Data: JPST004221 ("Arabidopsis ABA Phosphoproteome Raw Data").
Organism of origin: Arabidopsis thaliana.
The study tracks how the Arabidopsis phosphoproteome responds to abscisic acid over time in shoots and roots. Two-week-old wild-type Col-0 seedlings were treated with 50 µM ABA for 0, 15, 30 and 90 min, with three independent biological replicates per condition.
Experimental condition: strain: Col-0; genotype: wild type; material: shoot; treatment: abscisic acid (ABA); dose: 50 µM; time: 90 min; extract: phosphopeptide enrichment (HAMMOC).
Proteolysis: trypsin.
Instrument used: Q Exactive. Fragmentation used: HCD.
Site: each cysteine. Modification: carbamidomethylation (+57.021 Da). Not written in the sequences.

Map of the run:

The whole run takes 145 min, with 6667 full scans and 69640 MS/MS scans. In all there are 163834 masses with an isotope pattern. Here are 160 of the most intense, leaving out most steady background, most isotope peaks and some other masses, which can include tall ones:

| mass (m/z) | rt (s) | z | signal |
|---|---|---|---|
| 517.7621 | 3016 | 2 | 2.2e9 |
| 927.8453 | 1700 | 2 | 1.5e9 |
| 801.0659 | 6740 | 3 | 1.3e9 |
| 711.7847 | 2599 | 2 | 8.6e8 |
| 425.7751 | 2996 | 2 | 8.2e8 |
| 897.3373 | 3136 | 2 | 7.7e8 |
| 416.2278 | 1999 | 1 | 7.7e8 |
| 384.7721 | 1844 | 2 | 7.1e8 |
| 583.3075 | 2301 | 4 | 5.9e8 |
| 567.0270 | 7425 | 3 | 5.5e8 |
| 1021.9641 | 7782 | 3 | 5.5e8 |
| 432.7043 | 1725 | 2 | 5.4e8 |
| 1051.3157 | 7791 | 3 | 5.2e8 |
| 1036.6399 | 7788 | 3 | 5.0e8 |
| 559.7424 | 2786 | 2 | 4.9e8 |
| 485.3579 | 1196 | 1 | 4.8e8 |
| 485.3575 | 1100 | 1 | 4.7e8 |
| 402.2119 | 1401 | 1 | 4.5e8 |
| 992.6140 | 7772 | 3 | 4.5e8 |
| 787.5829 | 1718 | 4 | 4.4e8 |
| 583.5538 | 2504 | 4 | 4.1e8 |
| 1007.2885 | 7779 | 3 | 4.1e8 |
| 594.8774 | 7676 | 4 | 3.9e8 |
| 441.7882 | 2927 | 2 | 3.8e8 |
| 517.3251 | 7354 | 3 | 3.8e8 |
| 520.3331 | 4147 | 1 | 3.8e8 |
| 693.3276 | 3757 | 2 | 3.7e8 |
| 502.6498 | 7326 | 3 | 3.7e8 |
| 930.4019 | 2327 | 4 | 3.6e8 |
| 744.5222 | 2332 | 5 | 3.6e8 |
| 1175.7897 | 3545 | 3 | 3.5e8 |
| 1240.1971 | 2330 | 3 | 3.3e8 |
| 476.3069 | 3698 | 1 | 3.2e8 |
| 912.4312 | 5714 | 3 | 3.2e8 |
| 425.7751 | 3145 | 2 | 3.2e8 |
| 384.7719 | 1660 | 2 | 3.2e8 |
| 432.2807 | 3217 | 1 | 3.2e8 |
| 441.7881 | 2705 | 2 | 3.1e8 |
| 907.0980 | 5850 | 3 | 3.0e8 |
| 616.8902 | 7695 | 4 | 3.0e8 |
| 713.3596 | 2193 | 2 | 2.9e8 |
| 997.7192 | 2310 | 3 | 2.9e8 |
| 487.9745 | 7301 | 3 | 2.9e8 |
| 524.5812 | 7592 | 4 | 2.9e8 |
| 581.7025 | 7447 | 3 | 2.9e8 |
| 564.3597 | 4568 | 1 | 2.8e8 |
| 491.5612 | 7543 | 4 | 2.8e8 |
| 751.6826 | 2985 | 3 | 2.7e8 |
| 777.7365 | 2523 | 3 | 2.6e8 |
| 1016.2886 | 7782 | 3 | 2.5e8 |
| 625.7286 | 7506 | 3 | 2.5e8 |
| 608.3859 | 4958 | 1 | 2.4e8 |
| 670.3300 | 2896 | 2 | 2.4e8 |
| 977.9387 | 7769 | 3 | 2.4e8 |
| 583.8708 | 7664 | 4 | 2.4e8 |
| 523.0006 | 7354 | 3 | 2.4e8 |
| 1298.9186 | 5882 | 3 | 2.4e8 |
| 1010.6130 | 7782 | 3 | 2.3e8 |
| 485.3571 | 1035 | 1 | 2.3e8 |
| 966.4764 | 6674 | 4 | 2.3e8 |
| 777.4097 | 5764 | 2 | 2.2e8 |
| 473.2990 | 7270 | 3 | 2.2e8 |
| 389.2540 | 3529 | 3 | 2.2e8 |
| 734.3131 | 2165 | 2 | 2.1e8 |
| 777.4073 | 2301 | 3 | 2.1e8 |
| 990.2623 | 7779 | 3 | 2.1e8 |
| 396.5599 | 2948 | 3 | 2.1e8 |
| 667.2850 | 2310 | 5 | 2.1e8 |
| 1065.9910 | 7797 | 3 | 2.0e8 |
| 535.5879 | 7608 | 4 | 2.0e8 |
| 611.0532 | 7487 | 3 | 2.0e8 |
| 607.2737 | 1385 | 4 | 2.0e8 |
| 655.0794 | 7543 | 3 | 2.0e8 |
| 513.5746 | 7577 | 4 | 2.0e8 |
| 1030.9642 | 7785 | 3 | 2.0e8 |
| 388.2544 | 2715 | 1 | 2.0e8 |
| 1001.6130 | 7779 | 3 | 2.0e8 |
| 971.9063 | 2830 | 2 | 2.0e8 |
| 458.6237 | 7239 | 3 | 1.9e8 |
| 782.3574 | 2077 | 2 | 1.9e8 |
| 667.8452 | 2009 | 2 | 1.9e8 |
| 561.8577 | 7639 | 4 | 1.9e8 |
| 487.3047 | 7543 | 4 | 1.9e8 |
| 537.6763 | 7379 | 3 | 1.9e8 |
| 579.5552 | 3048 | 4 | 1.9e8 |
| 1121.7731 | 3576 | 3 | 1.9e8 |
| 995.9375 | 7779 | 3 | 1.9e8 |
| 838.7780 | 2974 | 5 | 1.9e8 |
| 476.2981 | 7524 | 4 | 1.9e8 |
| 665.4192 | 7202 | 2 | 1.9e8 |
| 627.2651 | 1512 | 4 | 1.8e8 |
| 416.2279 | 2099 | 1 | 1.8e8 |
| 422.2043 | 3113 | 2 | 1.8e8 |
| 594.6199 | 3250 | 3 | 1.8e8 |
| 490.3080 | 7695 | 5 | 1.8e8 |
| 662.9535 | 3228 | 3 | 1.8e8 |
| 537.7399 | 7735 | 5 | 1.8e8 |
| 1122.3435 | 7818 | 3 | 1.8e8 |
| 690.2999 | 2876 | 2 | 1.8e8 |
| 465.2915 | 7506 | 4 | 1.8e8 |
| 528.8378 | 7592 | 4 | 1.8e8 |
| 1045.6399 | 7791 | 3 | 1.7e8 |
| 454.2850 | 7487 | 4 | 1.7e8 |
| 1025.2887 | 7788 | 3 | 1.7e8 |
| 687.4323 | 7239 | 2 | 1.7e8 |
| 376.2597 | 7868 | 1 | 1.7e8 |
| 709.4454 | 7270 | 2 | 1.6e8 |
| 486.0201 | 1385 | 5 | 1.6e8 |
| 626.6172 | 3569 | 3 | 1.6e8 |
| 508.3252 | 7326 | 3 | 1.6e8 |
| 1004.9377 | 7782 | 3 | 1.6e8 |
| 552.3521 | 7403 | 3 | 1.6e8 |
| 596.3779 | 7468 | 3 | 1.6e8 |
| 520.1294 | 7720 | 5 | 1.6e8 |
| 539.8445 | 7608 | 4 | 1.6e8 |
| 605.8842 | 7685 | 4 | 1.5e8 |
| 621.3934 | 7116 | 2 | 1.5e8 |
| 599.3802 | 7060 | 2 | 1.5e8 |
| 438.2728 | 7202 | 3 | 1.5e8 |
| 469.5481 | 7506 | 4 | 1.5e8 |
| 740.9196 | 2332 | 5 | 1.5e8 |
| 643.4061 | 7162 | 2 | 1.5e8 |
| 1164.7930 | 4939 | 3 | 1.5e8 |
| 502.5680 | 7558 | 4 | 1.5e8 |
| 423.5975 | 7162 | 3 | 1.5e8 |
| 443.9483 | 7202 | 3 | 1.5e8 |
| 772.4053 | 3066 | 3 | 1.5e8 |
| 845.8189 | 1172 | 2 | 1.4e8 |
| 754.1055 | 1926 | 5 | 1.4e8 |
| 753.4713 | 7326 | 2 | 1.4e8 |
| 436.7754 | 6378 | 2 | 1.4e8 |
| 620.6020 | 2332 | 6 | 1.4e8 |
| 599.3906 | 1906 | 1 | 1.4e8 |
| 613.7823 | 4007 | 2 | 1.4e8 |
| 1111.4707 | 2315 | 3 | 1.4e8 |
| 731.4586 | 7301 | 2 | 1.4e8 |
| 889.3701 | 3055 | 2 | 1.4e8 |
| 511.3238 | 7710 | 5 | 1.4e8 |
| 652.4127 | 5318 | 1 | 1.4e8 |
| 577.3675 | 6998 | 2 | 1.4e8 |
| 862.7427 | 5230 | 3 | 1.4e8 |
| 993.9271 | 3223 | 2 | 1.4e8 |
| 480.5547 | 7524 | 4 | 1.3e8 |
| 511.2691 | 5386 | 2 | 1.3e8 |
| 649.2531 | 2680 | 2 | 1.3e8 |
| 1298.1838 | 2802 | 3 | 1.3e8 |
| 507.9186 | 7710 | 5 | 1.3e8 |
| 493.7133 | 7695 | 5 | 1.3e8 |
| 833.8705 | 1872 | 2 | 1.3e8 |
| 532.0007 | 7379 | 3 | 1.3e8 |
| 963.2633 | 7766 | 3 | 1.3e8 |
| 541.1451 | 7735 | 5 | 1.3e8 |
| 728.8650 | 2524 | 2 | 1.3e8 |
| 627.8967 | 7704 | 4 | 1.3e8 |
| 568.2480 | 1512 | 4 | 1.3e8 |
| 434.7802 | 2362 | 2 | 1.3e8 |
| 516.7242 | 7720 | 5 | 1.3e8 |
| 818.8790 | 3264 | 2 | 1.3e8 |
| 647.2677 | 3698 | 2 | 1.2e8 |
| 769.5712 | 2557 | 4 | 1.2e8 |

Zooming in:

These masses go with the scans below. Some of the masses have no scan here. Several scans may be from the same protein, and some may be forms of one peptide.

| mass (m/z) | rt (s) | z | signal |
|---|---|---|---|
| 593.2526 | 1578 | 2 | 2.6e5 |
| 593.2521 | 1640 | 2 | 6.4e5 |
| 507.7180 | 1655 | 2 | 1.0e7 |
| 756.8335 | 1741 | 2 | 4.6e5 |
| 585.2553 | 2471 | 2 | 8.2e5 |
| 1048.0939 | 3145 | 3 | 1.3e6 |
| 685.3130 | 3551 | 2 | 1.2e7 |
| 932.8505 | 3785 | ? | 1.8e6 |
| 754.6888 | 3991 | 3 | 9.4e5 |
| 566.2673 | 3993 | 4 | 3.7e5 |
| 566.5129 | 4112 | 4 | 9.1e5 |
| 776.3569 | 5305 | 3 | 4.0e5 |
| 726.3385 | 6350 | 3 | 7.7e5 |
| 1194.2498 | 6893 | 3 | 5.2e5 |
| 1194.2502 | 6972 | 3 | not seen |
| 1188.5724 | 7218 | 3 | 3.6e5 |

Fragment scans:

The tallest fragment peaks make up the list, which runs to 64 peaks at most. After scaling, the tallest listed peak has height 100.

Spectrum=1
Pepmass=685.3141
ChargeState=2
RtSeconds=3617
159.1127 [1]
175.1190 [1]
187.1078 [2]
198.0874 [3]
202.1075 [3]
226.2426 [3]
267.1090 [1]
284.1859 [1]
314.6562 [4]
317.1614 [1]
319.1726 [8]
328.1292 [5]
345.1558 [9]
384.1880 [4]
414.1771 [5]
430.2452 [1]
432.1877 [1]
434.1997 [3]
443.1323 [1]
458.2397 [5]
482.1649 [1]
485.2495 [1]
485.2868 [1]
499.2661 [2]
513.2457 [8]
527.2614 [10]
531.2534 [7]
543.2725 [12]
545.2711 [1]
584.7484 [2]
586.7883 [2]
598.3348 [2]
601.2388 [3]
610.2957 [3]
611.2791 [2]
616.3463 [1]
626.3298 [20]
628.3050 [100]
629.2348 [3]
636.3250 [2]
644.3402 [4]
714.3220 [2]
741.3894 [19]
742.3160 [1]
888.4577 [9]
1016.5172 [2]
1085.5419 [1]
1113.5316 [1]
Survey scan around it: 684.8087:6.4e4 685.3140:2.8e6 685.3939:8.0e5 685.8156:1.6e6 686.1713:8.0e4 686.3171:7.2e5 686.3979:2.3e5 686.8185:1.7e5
Marked peaks: 175.1190 = y1 | 319.1726 = y3 | 434.1997 = y4 | 531.2534 = y5 | 628.3050 = y6 | 314.6562 = y6^2 | 741.3894 = y7 | 888.4577 = y8 | 1016.5172 = y9 | 187.1078 = b2 | 482.1649 = b4 | 629.2348 = b5 | 742.3160 = b6 | 513.2457 = y5-18 | 610.2957 = y6-18 | 611.2791 = y6-17 | 1085.5419 = y10-98 | 543.2725 = y10-98^2 | 586.7883 = y11-98^2 | 384.1880 = b4-98 | 644.3402 = b6-98 | 159.1127 = a2 | 601.2388 = a5 | 714.3220 = a6 | 636.3250 = precursor-98^2 | 443.1323 = int S(ph)QF
Top hit: VSS(ph)QFLPPDGSR (99%)

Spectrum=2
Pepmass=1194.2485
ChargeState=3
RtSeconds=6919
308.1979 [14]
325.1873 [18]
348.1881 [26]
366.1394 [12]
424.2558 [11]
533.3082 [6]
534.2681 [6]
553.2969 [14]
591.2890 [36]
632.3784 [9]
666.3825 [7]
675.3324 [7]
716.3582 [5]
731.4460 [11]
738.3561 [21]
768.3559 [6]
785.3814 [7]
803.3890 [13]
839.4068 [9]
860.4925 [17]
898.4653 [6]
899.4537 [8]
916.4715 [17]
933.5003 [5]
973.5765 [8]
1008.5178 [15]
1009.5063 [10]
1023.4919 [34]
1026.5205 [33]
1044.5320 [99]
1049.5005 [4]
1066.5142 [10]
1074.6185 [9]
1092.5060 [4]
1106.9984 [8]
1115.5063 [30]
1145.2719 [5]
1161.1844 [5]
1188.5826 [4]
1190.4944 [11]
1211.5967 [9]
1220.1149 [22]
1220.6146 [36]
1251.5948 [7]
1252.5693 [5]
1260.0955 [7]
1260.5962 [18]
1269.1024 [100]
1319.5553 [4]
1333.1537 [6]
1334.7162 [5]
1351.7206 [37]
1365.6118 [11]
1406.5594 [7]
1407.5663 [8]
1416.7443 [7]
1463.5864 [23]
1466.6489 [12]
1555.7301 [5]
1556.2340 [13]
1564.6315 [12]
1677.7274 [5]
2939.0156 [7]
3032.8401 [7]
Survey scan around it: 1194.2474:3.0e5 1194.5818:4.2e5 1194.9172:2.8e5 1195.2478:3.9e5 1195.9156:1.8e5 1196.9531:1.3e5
Marked peaks: 348.1881 = y3 | 534.2681 = y4 | 591.2890 = y5 | 738.3561 = y6 | 839.4068 = y7 | 1023.4919 = y9 | 1190.4944 = y10 | 1406.5594 = y12 | 1463.5864 = y13 | 1564.6315 = y14 | 1677.7274 = y15 | 1115.5063 = y20^2 | 1269.1024 = y23^2 | 675.3324 = b7 | 803.3890 = b8 | 916.4715 = b9 | 1044.5320 = b10 | 1351.7206 = b13 | 1092.5060 = y10-98 | 1365.6118 = y13-98 | 1466.6489 = y14-98 | 1066.5142 = y20-98^2 | 1106.9984 = y20-17^2 | 1220.1149 = y23-98^2 | 1260.0955 = y23-18^2 | 1260.5962 = y23-17^2 | 785.3814 = b8-18 | 898.4653 = b9-18 | 899.4537 = b9-17 | 1026.5205 = b10-18 | 1188.5826 = precursor-17^3 | 308.1979 = int PPI | 325.1873 = int PQV | 424.2558 = int PQVV | 533.3082 = int PPIPQ | 553.2969 = int PQVVE | 632.3784 = int PPIPQV | 666.3825 = int PQVVEL | 1220.6146 = y23-98^2+i | 1407.5663 = y12+i
Top hit: QLSSTGTQLQPPIPQVVELTGSES(ph)PSTFGWNSK (98%)

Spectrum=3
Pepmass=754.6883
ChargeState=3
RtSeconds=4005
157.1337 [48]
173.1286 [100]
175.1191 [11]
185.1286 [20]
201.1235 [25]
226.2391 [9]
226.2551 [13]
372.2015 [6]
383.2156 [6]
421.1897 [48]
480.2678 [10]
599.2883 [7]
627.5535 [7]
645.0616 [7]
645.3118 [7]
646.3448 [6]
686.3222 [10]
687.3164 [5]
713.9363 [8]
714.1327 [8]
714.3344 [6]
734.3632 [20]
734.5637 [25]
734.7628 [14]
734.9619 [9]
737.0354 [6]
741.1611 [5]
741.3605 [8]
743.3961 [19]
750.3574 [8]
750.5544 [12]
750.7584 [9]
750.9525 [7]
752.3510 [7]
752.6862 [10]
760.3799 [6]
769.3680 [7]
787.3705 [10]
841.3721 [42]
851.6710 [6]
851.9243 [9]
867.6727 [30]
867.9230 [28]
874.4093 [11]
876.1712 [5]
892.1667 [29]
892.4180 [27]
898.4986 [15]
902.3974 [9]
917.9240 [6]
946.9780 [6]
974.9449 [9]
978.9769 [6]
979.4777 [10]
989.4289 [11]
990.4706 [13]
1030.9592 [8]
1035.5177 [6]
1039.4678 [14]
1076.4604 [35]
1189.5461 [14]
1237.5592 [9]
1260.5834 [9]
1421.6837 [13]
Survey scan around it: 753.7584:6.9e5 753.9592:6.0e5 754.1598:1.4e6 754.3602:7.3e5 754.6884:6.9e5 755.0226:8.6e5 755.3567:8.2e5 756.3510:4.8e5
Marked peaks: 175.1191 = y1 | 383.2156 = y3 | 480.2678 = y4 | 841.3721 = y7 | 421.1897 = y7^2 | 599.2883 = y10^2 | 874.4093 = y15^2 | 917.9240 = y16^2 | 974.9449 = y17^2 | 1039.4678 = y18^2 | 185.1286 = b2 | 1421.6837 = b13 | 646.3448 = y6-98 | 743.3961 = y7-98 | 372.2015 = y7-98^2 | 687.3164 = y12-18^2 | 990.4706 = y18-98^2 | 1030.9592 = y18-17^2 | 157.1337 = a2
Top hit: AIENSLENGHAWVPPS(ph)PAHR (99%)

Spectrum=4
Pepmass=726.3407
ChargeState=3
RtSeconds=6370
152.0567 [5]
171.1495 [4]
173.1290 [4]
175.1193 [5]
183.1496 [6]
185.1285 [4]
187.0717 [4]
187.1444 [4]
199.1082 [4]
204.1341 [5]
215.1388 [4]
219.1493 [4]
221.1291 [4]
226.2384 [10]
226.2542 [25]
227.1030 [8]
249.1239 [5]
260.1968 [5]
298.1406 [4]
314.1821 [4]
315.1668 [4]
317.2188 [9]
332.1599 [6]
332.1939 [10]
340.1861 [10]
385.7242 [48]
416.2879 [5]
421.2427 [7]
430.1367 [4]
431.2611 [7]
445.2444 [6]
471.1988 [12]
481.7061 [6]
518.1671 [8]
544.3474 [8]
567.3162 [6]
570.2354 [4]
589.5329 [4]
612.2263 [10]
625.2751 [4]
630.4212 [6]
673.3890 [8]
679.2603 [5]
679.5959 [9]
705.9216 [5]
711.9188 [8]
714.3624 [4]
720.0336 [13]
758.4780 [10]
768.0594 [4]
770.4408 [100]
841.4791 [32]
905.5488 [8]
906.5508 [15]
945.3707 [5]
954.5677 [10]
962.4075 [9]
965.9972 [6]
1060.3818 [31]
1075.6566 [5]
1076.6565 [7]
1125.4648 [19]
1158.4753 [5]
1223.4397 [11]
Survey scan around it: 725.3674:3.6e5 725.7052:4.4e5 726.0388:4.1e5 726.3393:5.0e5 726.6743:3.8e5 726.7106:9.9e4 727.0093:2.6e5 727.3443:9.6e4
Marked peaks: 204.1341 = y2 | 332.1939 = y3 | 431.2611 = y4 | 544.3474 = y5 | 673.3890 = y6 | 770.4408 = y7 | 385.7242 = y7^2 | 841.4791 = y8 | 421.2427 = y8^2 | 954.5677 = y9 | 249.1239 = b2 | 430.1367 = b3 | 1060.3818 = b9 | 1223.4397 = b10 | 314.1821 = y3-18 | 315.1668 = y3-17 | 332.1599 = b3-98 | 445.2444 = b4-98 | 962.4075 = b9-98 | 1125.4648 = b10-98 | 221.1291 = a2 | 185.1285 = int LA | 187.0717 = int AD | 199.1082 = int PE-28 | 227.1030 = int PE | 298.1406 = int APE | 340.1861 = int PEI | 567.3162 = int PEIVQ
Top hit: TFT(ph)ICGNADYLAPEIVQGK (90%) or T(ph)FTICGNADYLAPEIVQGK (10%)
Same sequence; the site is what is uncertain.

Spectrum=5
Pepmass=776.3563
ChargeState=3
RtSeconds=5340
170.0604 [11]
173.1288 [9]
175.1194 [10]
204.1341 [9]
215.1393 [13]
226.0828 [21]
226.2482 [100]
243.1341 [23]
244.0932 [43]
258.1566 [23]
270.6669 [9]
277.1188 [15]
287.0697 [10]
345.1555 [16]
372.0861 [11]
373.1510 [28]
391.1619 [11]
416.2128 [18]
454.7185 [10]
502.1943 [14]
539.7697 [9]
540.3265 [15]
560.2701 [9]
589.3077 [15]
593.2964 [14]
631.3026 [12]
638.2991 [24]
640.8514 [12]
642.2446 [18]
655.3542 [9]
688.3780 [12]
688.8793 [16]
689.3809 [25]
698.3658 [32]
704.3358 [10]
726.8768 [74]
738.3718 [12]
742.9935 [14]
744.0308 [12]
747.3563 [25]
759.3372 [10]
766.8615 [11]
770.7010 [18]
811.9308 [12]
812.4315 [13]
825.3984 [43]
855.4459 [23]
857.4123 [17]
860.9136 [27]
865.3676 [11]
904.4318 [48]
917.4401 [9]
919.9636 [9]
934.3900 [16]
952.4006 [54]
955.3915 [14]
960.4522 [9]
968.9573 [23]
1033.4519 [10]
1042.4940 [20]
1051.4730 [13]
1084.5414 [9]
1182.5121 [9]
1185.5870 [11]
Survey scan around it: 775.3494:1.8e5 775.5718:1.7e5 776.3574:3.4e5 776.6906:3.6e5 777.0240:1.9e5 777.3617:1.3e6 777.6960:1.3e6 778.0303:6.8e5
Marked peaks: 175.1194 = y1 | 638.2991 = y5 | 955.3915 = y8 | 1182.5121 = y10 | 747.3563 = y13^2 | 825.3984 = y15^2 | 860.9136 = y16^2 | 904.4318 = y17^2 | 968.9573 = y18^2 | 1042.4940 = y19^2 | 244.0932 = b2 | 391.1619 = b3 | 258.1566 = y2-98 | 540.3265 = y5-98 | 270.6669 = y5-98^2 | 655.3542 = y6-98 | 857.4123 = y8-98 | 1084.5414 = y10-98 | 1185.5870 = y11-98 | 593.2964 = y11-98^2 | 698.3658 = y13-98^2 | 726.8768 = y14-98^2 | 766.8615 = y14-18^2 | 811.9308 = y16-98^2 | 855.4459 = y17-98^2 | 919.9636 = y18-98^2 | 960.4522 = y18-17^2 | 226.0828 = b2-18 | 373.1510 = b3-18 | 502.1943 = b4-18 | 759.3372 = b7-18 | 215.1393 = int LT | 277.1188 = int FE | 416.2128 = int TNIS | 812.4315 = y16-98^2+i
Top hit: ENFESAVGPLTNISDDGPKT(ph)R (99%)

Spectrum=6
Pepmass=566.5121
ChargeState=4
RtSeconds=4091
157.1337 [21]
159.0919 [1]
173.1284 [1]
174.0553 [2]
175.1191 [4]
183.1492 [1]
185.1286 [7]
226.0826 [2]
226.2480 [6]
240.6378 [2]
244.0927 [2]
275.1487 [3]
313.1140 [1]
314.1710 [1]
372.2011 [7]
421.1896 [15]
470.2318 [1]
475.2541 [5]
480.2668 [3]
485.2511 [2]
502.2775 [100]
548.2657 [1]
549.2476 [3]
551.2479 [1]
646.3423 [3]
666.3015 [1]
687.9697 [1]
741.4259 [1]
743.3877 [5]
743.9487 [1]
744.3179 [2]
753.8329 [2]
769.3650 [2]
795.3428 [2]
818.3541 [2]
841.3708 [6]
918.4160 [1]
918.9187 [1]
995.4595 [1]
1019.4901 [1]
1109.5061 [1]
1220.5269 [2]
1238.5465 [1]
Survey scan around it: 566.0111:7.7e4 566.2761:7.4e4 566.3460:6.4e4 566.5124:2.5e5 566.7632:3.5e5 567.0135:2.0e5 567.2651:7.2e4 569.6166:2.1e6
Relative to scan 3, this peptide measures about 0.98 Da heavier. The peaks in common include scan 3's b2, y1, y4, y7 and y7^2. Moved by the same mass, divided by the ion's charge: scan 3's y16^2 to 918.4160.
Marked peaks: 175.1191 = y1 | 480.2668 = y4 | 240.6378 = y4^2 | 744.3179 = y6 | 841.3708 = y7 | 421.1896 = y7^2 | 753.8329 = y13^2 | 818.3541 = y14^2 | 918.4160 = y16^2 | 185.1286 = b2 | 314.1710 = b3 | 275.1487 = y5-98^2 | 646.3423 = y6-98 | 743.3877 = y7-98 | 372.2011 = y7-98^2 | 769.3650 = y14-98^2 | 157.1337 = a2 | 159.0919 = W immonium | 918.9187 = y16^2+i
Top hit: AIENSLEN(deam)GHAWVPPS(ph)PAHR (90%)

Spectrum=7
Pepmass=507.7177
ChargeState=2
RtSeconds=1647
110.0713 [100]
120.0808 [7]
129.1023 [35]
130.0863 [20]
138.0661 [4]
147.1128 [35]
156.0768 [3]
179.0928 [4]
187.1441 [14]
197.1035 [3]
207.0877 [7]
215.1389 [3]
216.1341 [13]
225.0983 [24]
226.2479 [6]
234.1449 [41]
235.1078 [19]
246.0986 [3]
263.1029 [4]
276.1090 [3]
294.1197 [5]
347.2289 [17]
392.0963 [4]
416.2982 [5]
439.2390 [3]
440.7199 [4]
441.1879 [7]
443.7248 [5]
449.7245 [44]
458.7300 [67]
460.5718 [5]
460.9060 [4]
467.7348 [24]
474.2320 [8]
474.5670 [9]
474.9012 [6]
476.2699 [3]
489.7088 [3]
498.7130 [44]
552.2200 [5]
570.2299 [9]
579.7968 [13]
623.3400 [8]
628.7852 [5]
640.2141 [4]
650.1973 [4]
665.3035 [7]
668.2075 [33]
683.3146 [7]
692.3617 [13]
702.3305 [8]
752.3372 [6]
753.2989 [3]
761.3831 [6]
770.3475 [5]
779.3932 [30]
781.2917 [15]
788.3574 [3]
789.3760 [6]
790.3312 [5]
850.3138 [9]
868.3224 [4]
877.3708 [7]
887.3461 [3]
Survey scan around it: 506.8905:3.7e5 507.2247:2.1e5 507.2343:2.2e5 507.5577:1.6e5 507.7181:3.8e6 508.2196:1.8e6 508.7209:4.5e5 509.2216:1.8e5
Marked peaks: 147.1128 = y1 | 234.1449 = y2 | 347.2289 = y3 | 476.2699 = y4 | 623.3400 = y5 | 790.3312 = y6 | 877.3708 = y7 | 225.0983 = b2 | 392.0963 = b3 | 668.2075 = b5 | 781.2917 = b6 | 868.3224 = b7 | 129.1023 = y1-18 | 130.0863 = y1-17 | 216.1341 = y2-18 | 692.3617 = y6-98 | 779.3932 = y7-98 | 207.0877 = b2-18 | 294.1197 = b3-98 | 441.1879 = b4-98 | 570.2299 = b5-98 | 650.1973 = b5-18 | 683.3146 = b6-98 | 770.3475 = b7-98 | 850.3138 = b7-18 | 197.1035 = a2 | 640.2141 = a5 | 753.2989 = a6 | 458.7300 = precursor-98^2 | 498.7130 = precursor-18^2 | 110.0713 = H immonium | 120.0808 = F immonium
Top hit: HSS(ph)FELSK (99%)

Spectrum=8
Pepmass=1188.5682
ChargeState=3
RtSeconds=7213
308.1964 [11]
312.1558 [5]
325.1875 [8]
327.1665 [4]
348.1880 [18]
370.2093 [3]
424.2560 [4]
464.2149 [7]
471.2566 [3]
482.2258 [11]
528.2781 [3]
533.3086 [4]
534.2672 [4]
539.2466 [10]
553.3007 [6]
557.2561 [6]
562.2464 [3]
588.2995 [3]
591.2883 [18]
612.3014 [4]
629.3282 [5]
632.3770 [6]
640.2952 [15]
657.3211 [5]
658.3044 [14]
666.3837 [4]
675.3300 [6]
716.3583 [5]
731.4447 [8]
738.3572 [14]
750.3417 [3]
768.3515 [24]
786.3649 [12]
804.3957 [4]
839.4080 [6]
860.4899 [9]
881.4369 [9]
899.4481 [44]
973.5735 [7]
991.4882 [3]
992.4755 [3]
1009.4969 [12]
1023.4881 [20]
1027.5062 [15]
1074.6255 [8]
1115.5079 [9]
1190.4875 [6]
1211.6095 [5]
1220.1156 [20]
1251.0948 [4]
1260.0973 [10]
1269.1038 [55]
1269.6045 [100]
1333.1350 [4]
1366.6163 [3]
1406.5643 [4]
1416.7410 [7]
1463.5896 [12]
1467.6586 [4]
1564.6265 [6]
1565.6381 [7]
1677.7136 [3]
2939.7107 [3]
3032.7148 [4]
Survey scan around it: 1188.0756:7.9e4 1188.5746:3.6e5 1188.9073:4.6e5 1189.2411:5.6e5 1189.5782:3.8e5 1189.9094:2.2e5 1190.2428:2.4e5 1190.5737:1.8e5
Against scan 2, the neutral mass is about 17.04 Da lighter. Shared peaks include scan 2's y9, y10, y12, y13, y14, y15, y20^2 and y23^2. Shifted by that mass: that scan's b7 to 658.3044, b8 to 786.3649, b9 to 899.4481, b10 to 1027.5062.
Marked peaks: 348.1880 = y3 | 534.2672 = y4 | 591.2883 = y5 | 738.3572 = y6 | 839.4080 = y7 | 1023.4881 = y9 | 1190.4875 = y10 | 1406.5643 = y12 | 1463.5896 = y13 | 1564.6265 = y14 | 1677.7136 = y15 | 1115.5079 = y20^2 | 1269.1038 = y23^2 | 1333.1350 = y24^2 | 312.1558 = b3 | 557.2561 = b6 | 658.3044 = b7 | 786.3649 = b8 | 899.4481 = b9 | 1027.5062 = b10 | 1220.1156 = y23-98^2 | 1260.0973 = y23-18^2 | 482.2258 = b5-18 | 539.2466 = b6-18 | 640.2952 = b7-18 | 768.3515 = b8-18 | 881.4369 = b9-18 | 1009.4969 = b10-18 | 308.1964 = int PPI | 325.1875 = int PQV | 370.2093 = int QLQ | 424.2560 = int PQVV | 471.2566 = int TQLQ | 533.3086 = int PPIPQ | 553.3007 = int PQVVE | 632.3770 = int PPIPQV | 666.3837 = int PQVVEL | 1269.6045 = y23^2+i | 1565.6381 = y14+i
Top hit: (pyro)-QLSSTGTQLQPPIPQVVELTGSES(ph)PSTFGWNSK (98%)

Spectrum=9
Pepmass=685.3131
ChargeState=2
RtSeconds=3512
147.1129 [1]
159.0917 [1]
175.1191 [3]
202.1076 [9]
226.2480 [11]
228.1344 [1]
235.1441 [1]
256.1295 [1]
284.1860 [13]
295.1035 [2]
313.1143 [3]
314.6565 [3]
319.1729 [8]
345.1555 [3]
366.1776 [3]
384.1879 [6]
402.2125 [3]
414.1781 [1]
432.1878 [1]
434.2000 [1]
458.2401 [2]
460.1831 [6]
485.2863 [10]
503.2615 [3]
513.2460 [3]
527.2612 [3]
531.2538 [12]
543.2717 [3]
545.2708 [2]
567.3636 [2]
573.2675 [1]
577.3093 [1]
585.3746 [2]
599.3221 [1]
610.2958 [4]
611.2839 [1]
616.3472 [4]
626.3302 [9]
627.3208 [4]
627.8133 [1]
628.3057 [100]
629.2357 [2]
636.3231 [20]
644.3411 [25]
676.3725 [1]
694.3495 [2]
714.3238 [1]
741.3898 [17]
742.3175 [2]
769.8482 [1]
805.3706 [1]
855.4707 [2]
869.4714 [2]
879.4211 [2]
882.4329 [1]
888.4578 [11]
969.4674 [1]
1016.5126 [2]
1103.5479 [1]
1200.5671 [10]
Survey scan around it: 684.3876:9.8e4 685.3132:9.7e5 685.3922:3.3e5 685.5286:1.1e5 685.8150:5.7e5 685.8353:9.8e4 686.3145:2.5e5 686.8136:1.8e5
The same precursor as scan 1, but 2 min earlier. A modification may sit on another residue here, which would move the fragments between the two sites. The peaks in common include scan 1's y3, y4, y5, y6, y6^2, y7, y8 and y9.
Marked peaks: 175.1191 = y1 | 319.1729 = y3 | 434.2000 = y4 | 531.2538 = y5 | 628.3057 = y6 | 314.6565 = y6^2 | 741.3898 = y7 | 888.4578 = y8 | 1016.5126 = y9 | 1103.5479 = y10 | 629.2357 = b5 | 742.3175 = b6 | 513.2460 = y5-18 | 610.2958 = y6-18 | 611.2839 = y6-17 | 543.2717 = y10-18^2 | 256.1295 = b3-98 | 384.1879 = b4-98 | 644.3411 = b6-98 | 714.3238 = a6 | 636.3231 = precursor-98^2
Top hit: VS(ph)SQFLPPDGSR (70%) or VSS(ph)QFLPPDGSR (30%)
Same sequence; the site is what is uncertain.

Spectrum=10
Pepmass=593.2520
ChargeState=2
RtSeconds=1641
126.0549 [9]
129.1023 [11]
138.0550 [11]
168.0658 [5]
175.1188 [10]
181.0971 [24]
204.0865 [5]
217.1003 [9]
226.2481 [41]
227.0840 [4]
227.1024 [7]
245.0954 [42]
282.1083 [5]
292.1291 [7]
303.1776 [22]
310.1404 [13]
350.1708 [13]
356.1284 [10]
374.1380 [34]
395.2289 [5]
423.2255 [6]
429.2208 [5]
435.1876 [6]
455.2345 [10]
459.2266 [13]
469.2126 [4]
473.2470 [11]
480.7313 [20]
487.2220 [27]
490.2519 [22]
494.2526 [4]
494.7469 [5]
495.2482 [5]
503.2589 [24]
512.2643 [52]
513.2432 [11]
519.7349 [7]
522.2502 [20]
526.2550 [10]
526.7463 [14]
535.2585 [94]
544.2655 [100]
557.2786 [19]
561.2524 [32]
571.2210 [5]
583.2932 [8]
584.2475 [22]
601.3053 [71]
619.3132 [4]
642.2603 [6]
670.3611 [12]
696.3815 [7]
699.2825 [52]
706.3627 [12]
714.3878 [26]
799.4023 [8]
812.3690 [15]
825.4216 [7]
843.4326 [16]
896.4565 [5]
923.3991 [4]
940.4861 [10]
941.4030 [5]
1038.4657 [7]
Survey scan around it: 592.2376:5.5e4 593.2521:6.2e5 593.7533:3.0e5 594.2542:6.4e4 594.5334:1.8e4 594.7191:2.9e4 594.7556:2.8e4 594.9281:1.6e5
Marked peaks: 175.1188 = y1 | 303.1776 = y2 | 571.2210 = y4 | 642.2603 = y5 | 699.2825 = y6 | 812.3690 = y7 | 941.4030 = y8 | 1038.4657 = y9 | 519.7349 = y9^2 | 245.0954 = b2 | 374.1380 = b3 | 487.2220 = b4 | 473.2470 = y4-98 | 601.3053 = y6-98 | 714.3878 = y7-98 | 843.4326 = y8-98 | 923.3991 = y8-18 | 940.4861 = y9-98 | 181.0971 = b2-64 | 227.0840 = b2-18 | 310.1404 = b3-64 | 356.1284 = b3-18 | 423.2255 = b4-64 | 469.2126 = b4-18 | 217.1003 = a2 | 459.2266 = a4 | 544.2655 = precursor-98^2 | 561.2524 = precursor-64^2 | 584.2475 = precursor-18^2 | 227.1024 = int PE
Top hit: M(ox)PEIGATS(ph)QR (80%) or M(ox)PEIGAT(ph)SQR (20%)
Same sequence; the site is what is uncertain.

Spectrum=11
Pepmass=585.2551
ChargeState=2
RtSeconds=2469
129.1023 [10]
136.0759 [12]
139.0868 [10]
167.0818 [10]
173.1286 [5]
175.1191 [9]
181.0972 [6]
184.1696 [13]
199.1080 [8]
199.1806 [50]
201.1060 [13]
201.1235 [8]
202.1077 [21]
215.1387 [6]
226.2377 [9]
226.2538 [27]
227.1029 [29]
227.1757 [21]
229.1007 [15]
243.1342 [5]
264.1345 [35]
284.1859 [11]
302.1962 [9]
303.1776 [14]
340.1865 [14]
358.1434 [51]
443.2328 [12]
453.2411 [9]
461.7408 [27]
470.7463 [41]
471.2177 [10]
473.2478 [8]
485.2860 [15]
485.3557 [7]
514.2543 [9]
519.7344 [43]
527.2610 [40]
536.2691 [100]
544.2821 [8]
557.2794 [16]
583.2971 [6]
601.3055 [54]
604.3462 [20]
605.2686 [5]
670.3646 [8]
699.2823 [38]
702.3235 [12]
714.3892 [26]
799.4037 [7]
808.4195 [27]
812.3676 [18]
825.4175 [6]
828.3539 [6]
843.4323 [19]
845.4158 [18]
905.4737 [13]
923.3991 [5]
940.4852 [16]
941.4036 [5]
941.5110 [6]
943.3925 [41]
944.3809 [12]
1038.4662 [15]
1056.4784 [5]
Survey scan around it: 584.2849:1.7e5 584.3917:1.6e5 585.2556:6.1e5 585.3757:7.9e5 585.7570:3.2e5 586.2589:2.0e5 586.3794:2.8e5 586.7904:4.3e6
Marked peaks: 175.1191 = y1 | 303.1776 = y2 | 699.2823 = y6 | 812.3676 = y7 | 941.4036 = y8 | 1038.4662 = y9 | 519.7344 = y9^2 | 229.1007 = b2 | 358.1434 = b3 | 473.2478 = y4-98 | 544.2821 = y5-98 | 601.3055 = y6-98 | 714.3892 = y7-98 | 843.4323 = y8-98 | 923.3991 = y8-18 | 940.4852 = y9-98 | 470.7463 = y9-98^2 | 201.1060 = a2 | 536.2691 = precursor-98^2 | 199.1080 = int PE-28 | 215.1387 = int EI-28 | 227.1029 = int PE | 243.1342 = int EI | 340.1865 = int PEI
Top hit: MPEIGATS(ph)QR (75%) or MPEIGAT(ph)SQR (25%)
Same sequence; the site is what is uncertain.

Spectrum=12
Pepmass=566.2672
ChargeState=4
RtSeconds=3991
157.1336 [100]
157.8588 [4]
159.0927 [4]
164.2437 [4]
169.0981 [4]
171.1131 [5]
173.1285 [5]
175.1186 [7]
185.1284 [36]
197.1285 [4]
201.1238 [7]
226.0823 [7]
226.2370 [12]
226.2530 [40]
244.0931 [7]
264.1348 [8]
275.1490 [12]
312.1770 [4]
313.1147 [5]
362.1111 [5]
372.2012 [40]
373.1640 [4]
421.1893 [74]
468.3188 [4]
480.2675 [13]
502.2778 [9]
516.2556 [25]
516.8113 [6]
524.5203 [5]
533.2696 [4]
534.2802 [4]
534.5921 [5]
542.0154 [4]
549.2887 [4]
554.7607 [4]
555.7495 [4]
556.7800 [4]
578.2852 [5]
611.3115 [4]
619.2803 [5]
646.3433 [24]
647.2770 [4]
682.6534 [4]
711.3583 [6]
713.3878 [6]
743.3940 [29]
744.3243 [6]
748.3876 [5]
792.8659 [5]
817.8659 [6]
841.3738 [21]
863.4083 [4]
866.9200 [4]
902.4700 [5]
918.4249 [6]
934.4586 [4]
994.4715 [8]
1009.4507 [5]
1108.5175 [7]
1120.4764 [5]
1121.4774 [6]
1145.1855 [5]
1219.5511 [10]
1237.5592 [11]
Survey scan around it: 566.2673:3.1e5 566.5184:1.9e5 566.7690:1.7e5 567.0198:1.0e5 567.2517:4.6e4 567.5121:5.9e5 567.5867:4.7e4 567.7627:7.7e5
Same neutral mass as scan 3, at another charge and at about the same time. Recurring here: scan 3's b2, y1, y4, y7 and y7^2.
Marked peaks: 175.1186 = y1 | 312.1770 = y2 | 480.2675 = y4 | 744.3243 = y6 | 841.3738 = y7 | 421.1893 = y7^2 | 817.8659 = y14^2 | 185.1284 = b2 | 549.2887 = y5-98 | 275.1490 = y5-98^2 | 646.3433 = y6-98 | 743.3940 = y7-98 | 372.2012 = y7-98^2 | 1108.5175 = y9-18 | 554.7607 = y9-18^2 | 611.3115 = b6-17 | 157.1336 = a2 | 169.0981 = int PA | 173.1285 = int SL-28 | 197.1285 = int VP | 201.1238 = int SL | 226.0823 = int EN-18 | 244.0931 = int EN | 362.1111 = int PPS(ph) | 159.0927 = W immonium
Top hit: AIENSLENGHAWVPPS(ph)PAHR (90%)

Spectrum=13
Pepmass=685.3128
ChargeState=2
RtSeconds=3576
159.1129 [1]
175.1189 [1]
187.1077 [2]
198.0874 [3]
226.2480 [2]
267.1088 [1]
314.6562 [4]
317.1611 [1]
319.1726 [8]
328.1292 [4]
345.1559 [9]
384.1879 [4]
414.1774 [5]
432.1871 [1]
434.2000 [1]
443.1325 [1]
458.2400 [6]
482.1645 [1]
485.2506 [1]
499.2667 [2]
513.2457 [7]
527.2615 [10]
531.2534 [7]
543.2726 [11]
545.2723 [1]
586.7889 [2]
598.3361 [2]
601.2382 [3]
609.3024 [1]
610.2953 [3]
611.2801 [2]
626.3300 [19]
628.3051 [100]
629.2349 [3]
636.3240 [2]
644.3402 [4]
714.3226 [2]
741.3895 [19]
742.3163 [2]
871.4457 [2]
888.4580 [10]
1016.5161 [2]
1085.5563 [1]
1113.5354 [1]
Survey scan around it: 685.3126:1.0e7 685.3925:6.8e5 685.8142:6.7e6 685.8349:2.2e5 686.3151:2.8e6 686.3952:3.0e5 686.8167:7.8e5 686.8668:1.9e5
Same precursor as scan 1. Recurring here: scan 1's y3, y4, y5, y6, y6^2, y7, y8 and y9.
Marked peaks: 175.1189 = y1 | 319.1726 = y3 | 434.2000 = y4 | 531.2534 = y5 | 628.3051 = y6 | 314.6562 = y6^2 | 741.3895 = y7 | 888.4580 = y8 | 1016.5161 = y9 | 187.1077 = b2 | 482.1645 = b4 | 629.2349 = b5 | 742.3163 = b6 | 513.2457 = y5-18 | 610.2953 = y6-18 | 611.2801 = y6-17 | 543.2726 = y10-98^2 | 586.7889 = y11-98^2 | 384.1879 = b4-98 | 644.3402 = b6-98 | 159.1129 = a2 | 601.2382 = a5 | 714.3226 = a6 | 636.3240 = precursor-98^2 | 443.1325 = int S(ph)QF
Top hit: VSS(ph)QFLPPDGSR (99%)

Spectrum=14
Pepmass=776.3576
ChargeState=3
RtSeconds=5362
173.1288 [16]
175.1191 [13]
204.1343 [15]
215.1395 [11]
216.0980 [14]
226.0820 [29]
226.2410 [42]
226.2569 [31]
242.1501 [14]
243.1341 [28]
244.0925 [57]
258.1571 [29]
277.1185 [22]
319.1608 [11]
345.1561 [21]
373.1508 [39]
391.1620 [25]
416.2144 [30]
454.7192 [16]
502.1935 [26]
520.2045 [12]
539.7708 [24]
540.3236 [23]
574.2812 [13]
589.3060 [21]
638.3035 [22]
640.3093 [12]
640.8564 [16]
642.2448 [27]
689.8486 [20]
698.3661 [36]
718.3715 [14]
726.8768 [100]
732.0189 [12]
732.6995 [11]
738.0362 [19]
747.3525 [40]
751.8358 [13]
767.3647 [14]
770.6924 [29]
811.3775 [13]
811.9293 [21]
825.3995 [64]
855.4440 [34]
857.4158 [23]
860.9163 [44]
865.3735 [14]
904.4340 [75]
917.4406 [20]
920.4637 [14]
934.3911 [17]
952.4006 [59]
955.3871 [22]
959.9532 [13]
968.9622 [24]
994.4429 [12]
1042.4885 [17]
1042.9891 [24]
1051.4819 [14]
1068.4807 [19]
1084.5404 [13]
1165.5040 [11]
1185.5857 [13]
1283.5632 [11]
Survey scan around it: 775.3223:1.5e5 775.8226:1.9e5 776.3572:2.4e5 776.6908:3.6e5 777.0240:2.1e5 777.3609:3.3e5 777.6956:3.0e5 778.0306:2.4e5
Same precursor as scan 5 and at about the same time. The peaks in common include that scan's y5, y8, y13^2, y15^2, y16^2, y17^2, y18^2 and y19^2.
Marked peaks: 175.1191 = y1 | 638.3035 = y5 | 955.3871 = y8 | 1068.4807 = y9 | 1283.5632 = y11 | 747.3525 = y13^2 | 825.3995 = y15^2 | 860.9163 = y16^2 | 904.4340 = y17^2 | 968.9622 = y18^2 | 1042.4885 = y19^2 | 244.0925 = b2 | 391.1620 = b3 | 520.2045 = b4 | 258.1571 = y2-98 | 540.3236 = y5-98 | 857.4158 = y8-98 | 1084.5404 = y10-98 | 1185.5857 = y11-98 | 698.3661 = y13-98^2 | 726.8768 = y14-98^2 | 811.9293 = y16-98^2 | 855.4440 = y17-98^2 | 959.9532 = y18-18^2 | 226.0820 = b2-18 | 373.1508 = b3-18 | 502.1935 = b4-18 | 216.0980 = a2 | 215.1395 = int LT | 277.1185 = int FE | 416.2144 = int TNIS | 1042.9891 = y19^2+i
Top hit: ENFESAVGPLTNISDDGPKT(ph)R (99%)

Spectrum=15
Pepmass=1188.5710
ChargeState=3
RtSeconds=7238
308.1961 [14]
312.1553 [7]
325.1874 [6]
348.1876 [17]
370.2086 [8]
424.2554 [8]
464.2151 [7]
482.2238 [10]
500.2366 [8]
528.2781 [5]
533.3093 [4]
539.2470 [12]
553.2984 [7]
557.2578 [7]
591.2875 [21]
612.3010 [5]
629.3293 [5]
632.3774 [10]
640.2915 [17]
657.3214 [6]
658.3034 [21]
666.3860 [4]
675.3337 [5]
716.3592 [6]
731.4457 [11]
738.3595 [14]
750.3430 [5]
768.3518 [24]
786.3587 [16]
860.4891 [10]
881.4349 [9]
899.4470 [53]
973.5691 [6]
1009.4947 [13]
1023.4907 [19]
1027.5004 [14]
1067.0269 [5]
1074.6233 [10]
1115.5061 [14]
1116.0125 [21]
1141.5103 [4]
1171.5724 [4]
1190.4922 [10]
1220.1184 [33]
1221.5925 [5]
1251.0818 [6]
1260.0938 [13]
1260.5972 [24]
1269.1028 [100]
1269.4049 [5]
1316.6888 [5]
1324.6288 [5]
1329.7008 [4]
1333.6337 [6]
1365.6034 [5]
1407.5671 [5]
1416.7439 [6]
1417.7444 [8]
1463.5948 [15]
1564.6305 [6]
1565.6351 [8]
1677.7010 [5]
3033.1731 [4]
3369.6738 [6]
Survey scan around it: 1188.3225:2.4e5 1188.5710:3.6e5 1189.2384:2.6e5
The same precursor as scan 8 and at about the same time. The peaks in common include that scan's y6, y9, y10, y13, y14, y15, y20^2 and y23^2.
Marked peaks: 348.1876 = y3 | 591.2875 = y5 | 738.3595 = y6 | 1023.4907 = y9 | 1190.4922 = y10 | 1463.5948 = y13 | 1564.6305 = y14 | 1677.7010 = y15 | 1115.5061 = y20^2 | 1269.1028 = y23^2 | 312.1553 = b3 | 500.2366 = b5 | 557.2578 = b6 | 658.3034 = b7 | 786.3587 = b8 | 899.4470 = b9 | 1027.5004 = b10 | 1365.6034 = y13-98 | 1171.5724 = y22-98^2 | 1220.1184 = y23-98^2 | 1260.0938 = y23-18^2 | 1260.5972 = y23-17^2 | 1324.6288 = y24-17^2 | 482.2238 = b5-18 | 539.2470 = b6-18 | 640.2915 = b7-18 | 768.3518 = b8-18 | 881.4349 = b9-18 | 1009.4947 = b10-18 | 1316.6888 = b13-18 | 308.1961 = int PPI | 325.1874 = int PQV | 370.2086 = int QLQ | 424.2554 = int PQVV | 533.3093 = int PPIPQ | 553.2984 = int PQVVE | 632.3774 = int PPIPQV | 666.3860 = int PQVVEL | 1116.0125 = y20^2+i | 1565.6351 = y14+i
Top hit: (pyro)-QLSSTGTQLQPPIPQVVELTGSES(ph)PSTFGWNSK (95%)

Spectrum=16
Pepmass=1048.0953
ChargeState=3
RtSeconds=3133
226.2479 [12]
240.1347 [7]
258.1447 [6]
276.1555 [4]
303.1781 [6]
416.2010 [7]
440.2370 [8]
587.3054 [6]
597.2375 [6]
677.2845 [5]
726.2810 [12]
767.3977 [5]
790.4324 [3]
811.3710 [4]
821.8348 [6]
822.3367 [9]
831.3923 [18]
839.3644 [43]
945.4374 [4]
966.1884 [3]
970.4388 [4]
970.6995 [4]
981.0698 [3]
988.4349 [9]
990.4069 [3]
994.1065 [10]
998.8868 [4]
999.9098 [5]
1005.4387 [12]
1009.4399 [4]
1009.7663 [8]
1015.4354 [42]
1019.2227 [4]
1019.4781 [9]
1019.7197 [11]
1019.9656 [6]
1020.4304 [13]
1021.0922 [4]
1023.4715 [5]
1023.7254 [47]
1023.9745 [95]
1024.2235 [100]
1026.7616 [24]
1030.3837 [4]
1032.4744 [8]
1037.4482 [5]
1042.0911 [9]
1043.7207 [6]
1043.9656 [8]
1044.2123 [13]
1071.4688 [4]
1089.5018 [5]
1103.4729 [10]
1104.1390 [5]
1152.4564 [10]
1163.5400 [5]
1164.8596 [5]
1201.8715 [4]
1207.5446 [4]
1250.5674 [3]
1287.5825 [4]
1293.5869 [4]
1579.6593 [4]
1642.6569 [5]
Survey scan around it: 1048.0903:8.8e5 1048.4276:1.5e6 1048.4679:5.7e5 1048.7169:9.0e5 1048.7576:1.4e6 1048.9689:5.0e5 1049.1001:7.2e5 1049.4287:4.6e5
Marked peaks: no ion series assigned
Top hit: no confident match

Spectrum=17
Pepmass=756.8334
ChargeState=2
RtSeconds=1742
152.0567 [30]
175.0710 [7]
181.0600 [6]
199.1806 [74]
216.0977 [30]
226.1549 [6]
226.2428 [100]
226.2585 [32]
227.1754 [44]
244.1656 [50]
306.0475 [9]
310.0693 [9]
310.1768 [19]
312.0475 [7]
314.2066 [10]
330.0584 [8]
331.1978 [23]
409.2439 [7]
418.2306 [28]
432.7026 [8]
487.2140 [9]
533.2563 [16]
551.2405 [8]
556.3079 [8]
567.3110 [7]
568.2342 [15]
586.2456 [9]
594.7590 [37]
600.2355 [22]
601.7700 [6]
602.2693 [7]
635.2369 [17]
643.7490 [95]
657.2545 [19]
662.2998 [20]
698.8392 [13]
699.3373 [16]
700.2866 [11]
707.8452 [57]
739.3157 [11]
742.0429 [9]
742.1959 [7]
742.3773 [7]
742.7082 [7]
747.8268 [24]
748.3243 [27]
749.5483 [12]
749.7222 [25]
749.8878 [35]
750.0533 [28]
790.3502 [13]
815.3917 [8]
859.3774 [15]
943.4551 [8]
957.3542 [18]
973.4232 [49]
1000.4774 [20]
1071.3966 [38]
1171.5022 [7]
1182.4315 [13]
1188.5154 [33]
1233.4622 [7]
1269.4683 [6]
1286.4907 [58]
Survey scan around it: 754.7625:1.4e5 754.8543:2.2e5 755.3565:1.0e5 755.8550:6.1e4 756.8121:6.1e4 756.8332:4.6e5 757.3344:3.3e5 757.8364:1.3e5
Marked peaks: 244.1656 = y2 | 331.1978 = y3 | 418.2306 = y4 | 533.2563 = y5 | 662.2998 = y6 | 790.3502 = y7 | 957.3542 = y8 | 1071.3966 = y9 | 600.2355 = y10^2 | 1286.4907 = y11 | 643.7490 = y11^2 | 700.2866 = y12^2 | 227.1754 = b2 | 314.2066 = b3 | 556.3079 = b5 | 226.1549 = y2-18 | 859.3774 = y8-98 | 973.4232 = y9-98 | 487.2140 = y9-98^2 | 1182.4315 = y10-17 | 551.2405 = y10-98^2 | 1188.5154 = y11-98 | 1269.4683 = y11-17 | 594.7590 = y11-98^2 | 635.2369 = y11-17^2 | 199.1806 = a2 | 707.8452 = precursor-98^2 | 747.8268 = precursor-18^2 | 748.3243 = precursor-17^2 | 175.0710 = int SS | 216.0977 = int SQ
Top hit: LLSQNS(ph)QEDSSPK (99%)

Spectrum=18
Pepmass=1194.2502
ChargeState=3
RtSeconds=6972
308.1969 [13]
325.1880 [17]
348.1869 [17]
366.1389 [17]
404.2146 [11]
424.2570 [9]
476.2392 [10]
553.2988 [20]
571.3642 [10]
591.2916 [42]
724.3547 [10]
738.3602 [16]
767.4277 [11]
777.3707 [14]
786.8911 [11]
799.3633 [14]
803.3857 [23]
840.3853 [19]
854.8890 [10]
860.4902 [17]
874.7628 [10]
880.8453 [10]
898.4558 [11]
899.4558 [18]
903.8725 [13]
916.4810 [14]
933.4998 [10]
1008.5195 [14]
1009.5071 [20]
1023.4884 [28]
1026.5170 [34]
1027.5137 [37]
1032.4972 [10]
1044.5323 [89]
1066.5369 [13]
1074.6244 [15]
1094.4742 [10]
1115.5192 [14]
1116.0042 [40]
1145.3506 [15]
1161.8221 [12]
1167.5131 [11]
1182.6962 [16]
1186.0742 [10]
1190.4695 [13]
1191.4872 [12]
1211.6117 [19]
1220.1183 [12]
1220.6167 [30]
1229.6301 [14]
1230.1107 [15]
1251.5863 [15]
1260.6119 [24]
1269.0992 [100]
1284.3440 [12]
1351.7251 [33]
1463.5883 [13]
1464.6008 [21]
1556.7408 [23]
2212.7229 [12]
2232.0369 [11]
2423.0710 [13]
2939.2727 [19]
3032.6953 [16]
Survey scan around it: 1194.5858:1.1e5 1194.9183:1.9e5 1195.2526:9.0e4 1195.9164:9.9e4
Same precursor as scan 2. Recurring here: scan 2's y3, y5, y6, y9, y10, y13, y20^2 and y23^2.
Marked peaks: 348.1869 = y3 | 591.2916 = y5 | 738.3602 = y6 | 1023.4884 = y9 | 1190.4695 = y10 | 1463.5883 = y13 | 903.8725 = y16^2 | 1115.5192 = y20^2 | 1269.0992 = y23^2 | 803.3857 = b8 | 916.4810 = b9 | 1044.5323 = b10 | 1351.7251 = b13 | 854.8890 = y16-98^2 | 1066.5369 = y20-98^2 | 2423.0710 = y22-17 | 1220.1183 = y23-98^2 | 1260.6119 = y23-17^2 | 898.4558 = b9-18 | 899.4558 = b9-17 | 1026.5170 = b10-18 | 1027.5137 = b10-17 | 1220.6167 = b12-18 | 308.1969 = int PPI | 325.1880 = int PQV | 424.2570 = int PQVV | 553.2988 = int PQVVE | 1464.6008 = y13+i
Top hit: QLSSTGTQLQPPIPQVVELTGSES(ph)PSTFGWNSK (85%)

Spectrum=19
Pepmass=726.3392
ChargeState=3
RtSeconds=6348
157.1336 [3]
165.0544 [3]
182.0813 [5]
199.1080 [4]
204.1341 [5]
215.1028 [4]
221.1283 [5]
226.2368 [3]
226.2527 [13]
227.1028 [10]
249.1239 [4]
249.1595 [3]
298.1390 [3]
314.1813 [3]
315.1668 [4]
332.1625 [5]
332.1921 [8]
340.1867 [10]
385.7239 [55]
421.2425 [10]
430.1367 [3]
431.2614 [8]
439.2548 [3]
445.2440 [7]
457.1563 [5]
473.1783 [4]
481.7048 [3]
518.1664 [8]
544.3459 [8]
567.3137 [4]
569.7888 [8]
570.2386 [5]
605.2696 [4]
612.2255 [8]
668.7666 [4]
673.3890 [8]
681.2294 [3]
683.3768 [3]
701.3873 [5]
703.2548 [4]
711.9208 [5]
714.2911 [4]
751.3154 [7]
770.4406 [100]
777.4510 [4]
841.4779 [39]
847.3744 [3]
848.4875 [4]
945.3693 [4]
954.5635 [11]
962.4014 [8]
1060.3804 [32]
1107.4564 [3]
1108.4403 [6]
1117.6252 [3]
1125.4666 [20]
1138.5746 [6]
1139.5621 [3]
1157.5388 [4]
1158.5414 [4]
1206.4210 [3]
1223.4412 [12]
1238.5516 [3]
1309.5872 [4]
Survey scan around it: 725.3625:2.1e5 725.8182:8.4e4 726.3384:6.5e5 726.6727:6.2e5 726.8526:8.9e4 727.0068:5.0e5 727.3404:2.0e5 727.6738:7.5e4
Same precursor as scan 4 and at about the same time. Shared peaks include that scan's y4, y5, y6, y7, y7^2, y8, y8^2 and y9.
Marked peaks: 204.1341 = y2 | 332.1921 = y3 | 431.2614 = y4 | 544.3459 = y5 | 673.3890 = y6 | 770.4406 = y7 | 385.7239 = y7^2 | 841.4779 = y8 | 421.2425 = y8^2 | 954.5635 = y9 | 1117.6252 = y10 | 249.1239 = b2 | 430.1367 = b3 | 703.2548 = b5 | 1060.3804 = b9 | 1223.4412 = b10 | 314.1813 = y3-18 | 315.1668 = y3-17 | 332.1625 = b3-98 | 445.2440 = b4-98 | 605.2696 = b5-98 | 847.3744 = b8-98 | 962.4014 = b9-98 | 1125.4666 = b10-98 | 1206.4210 = b10-17 | 1238.5516 = b11-98 | 1309.5872 = b12-98 | 221.1283 = a2 | 199.1080 = int PE-28 | 227.1028 = int PE | 298.1390 = int APE | 340.1867 = int PEI | 439.2548 = int PEIV | 567.3137 = int PEIVQ
Top hit: TFT(ph)ICGNADYLAPEIVQGK (85%) or T(ph)FTICGNADYLAPEIVQGK (15%)
Same sequence; the site is what is uncertain.

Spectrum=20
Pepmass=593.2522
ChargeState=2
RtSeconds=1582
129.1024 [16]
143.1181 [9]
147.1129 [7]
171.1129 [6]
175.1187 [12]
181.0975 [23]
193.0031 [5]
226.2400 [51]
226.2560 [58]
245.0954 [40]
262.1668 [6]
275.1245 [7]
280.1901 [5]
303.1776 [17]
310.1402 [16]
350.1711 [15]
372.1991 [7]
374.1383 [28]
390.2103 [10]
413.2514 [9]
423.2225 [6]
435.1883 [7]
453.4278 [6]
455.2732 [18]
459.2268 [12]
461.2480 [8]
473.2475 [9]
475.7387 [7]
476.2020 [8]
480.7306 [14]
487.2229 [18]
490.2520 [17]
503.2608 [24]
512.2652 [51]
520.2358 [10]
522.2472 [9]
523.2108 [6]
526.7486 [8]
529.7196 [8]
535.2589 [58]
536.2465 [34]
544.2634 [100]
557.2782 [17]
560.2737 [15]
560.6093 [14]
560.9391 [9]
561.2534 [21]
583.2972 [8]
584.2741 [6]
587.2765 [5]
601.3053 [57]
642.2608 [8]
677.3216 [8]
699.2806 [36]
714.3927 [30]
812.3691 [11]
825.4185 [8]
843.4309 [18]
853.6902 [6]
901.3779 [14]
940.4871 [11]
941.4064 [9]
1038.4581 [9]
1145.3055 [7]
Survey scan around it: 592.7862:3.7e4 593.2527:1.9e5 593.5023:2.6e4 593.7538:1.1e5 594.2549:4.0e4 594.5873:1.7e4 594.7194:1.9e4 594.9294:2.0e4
Marked peaks: 175.1187 = y1 | 303.1776 = y2 | 642.2608 = y5 | 699.2806 = y6 | 812.3691 = y7 | 941.4064 = y8 | 1038.4581 = y9 | 245.0954 = b2 | 374.1383 = b3 | 487.2229 = b4 | 372.1991 = y3-98 | 473.2475 = y4-98 | 601.3053 = y6-98 | 714.3927 = y7-98 | 843.4309 = y8-98 | 940.4871 = y9-98 | 181.0975 = b2-64 | 310.1402 = b3-64 | 423.2225 = b4-64 | 459.2268 = a4 | 544.2634 = precursor-98^2 | 561.2534 = precursor-64^2
Top hit: M(ox)PEIGATS(ph)QR (70%) or M(ox)PEIGAT(ph)SQR (30%)
Same sequence; the site is what is uncertain.

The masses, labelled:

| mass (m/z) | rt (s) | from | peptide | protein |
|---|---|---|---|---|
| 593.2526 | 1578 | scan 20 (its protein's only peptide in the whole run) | M(ox)PEIGATS(ph)QR (site uncertain) | At3g49470 (rests on one peptide) |
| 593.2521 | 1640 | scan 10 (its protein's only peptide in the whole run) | M(ox)PEIGATS(ph)QR (site uncertain) | At3g49470 (rests on one peptide) |
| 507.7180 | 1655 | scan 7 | HSS(ph)FELSK | At2g20050/At2g20040 |
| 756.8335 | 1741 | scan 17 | LLSQNS(ph)QEDSSPK | ASHH1 |
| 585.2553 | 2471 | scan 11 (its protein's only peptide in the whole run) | MPEIGATS(ph)QR (site uncertain) | At3g49470 (rests on one peptide) |
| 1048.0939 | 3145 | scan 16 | no label | - |
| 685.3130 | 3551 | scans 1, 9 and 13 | VSS(ph)QFLPPDGSR | At2g20050/At2g20040 |
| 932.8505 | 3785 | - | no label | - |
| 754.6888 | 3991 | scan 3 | AIENSLENGHAWVPPS(ph)PAHR | At2g20050/At2g20040 |
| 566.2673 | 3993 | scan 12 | AIENSLENGHAWVPPS(ph)PAHR | At2g20050/At2g20040 |
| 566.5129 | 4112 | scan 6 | AIENSLEN(deam)GHAWVPPS(ph)PAHR | At2g20050/At2g20040 |
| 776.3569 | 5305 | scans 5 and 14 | ENFESAVGPLTNISDDGPKT(ph)R | At2g20050/At2g20040 |
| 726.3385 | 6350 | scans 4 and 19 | TFT(ph)ICGNADYLAPEIVQGK (site uncertain) | At2g20050/At2g20040 |
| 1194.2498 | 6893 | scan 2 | QLSSTGTQLQPPIPQVVELTGSES(ph)PSTFGWNSK | At2g20050/At2g20040 |
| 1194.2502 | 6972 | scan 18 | QLSSTGTQLQPPIPQVVELTGSES(ph)PSTFGWNSK | At2g20050/At2g20040 |
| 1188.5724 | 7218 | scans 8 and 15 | (pyro)-QLSSTGTQLQPPIPQVVELTGSES(ph)PSTFGWNSK | At2g20050/At2g20040 |

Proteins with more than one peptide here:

- Scans 1, 2, 3, 4, 5, 6, 7, 8, 9, 12, 13, 14, 15, 18 and 19: 6 peptides of Protein phosphatase 2C and cyclic nucleotide-binding/kinase domain-containing protein (At2g20050/At2g20040, Q9SL76). These scans cover residues 84-95, 407-439, 454-473, 735-763 and 935-953 of its 1094 residues.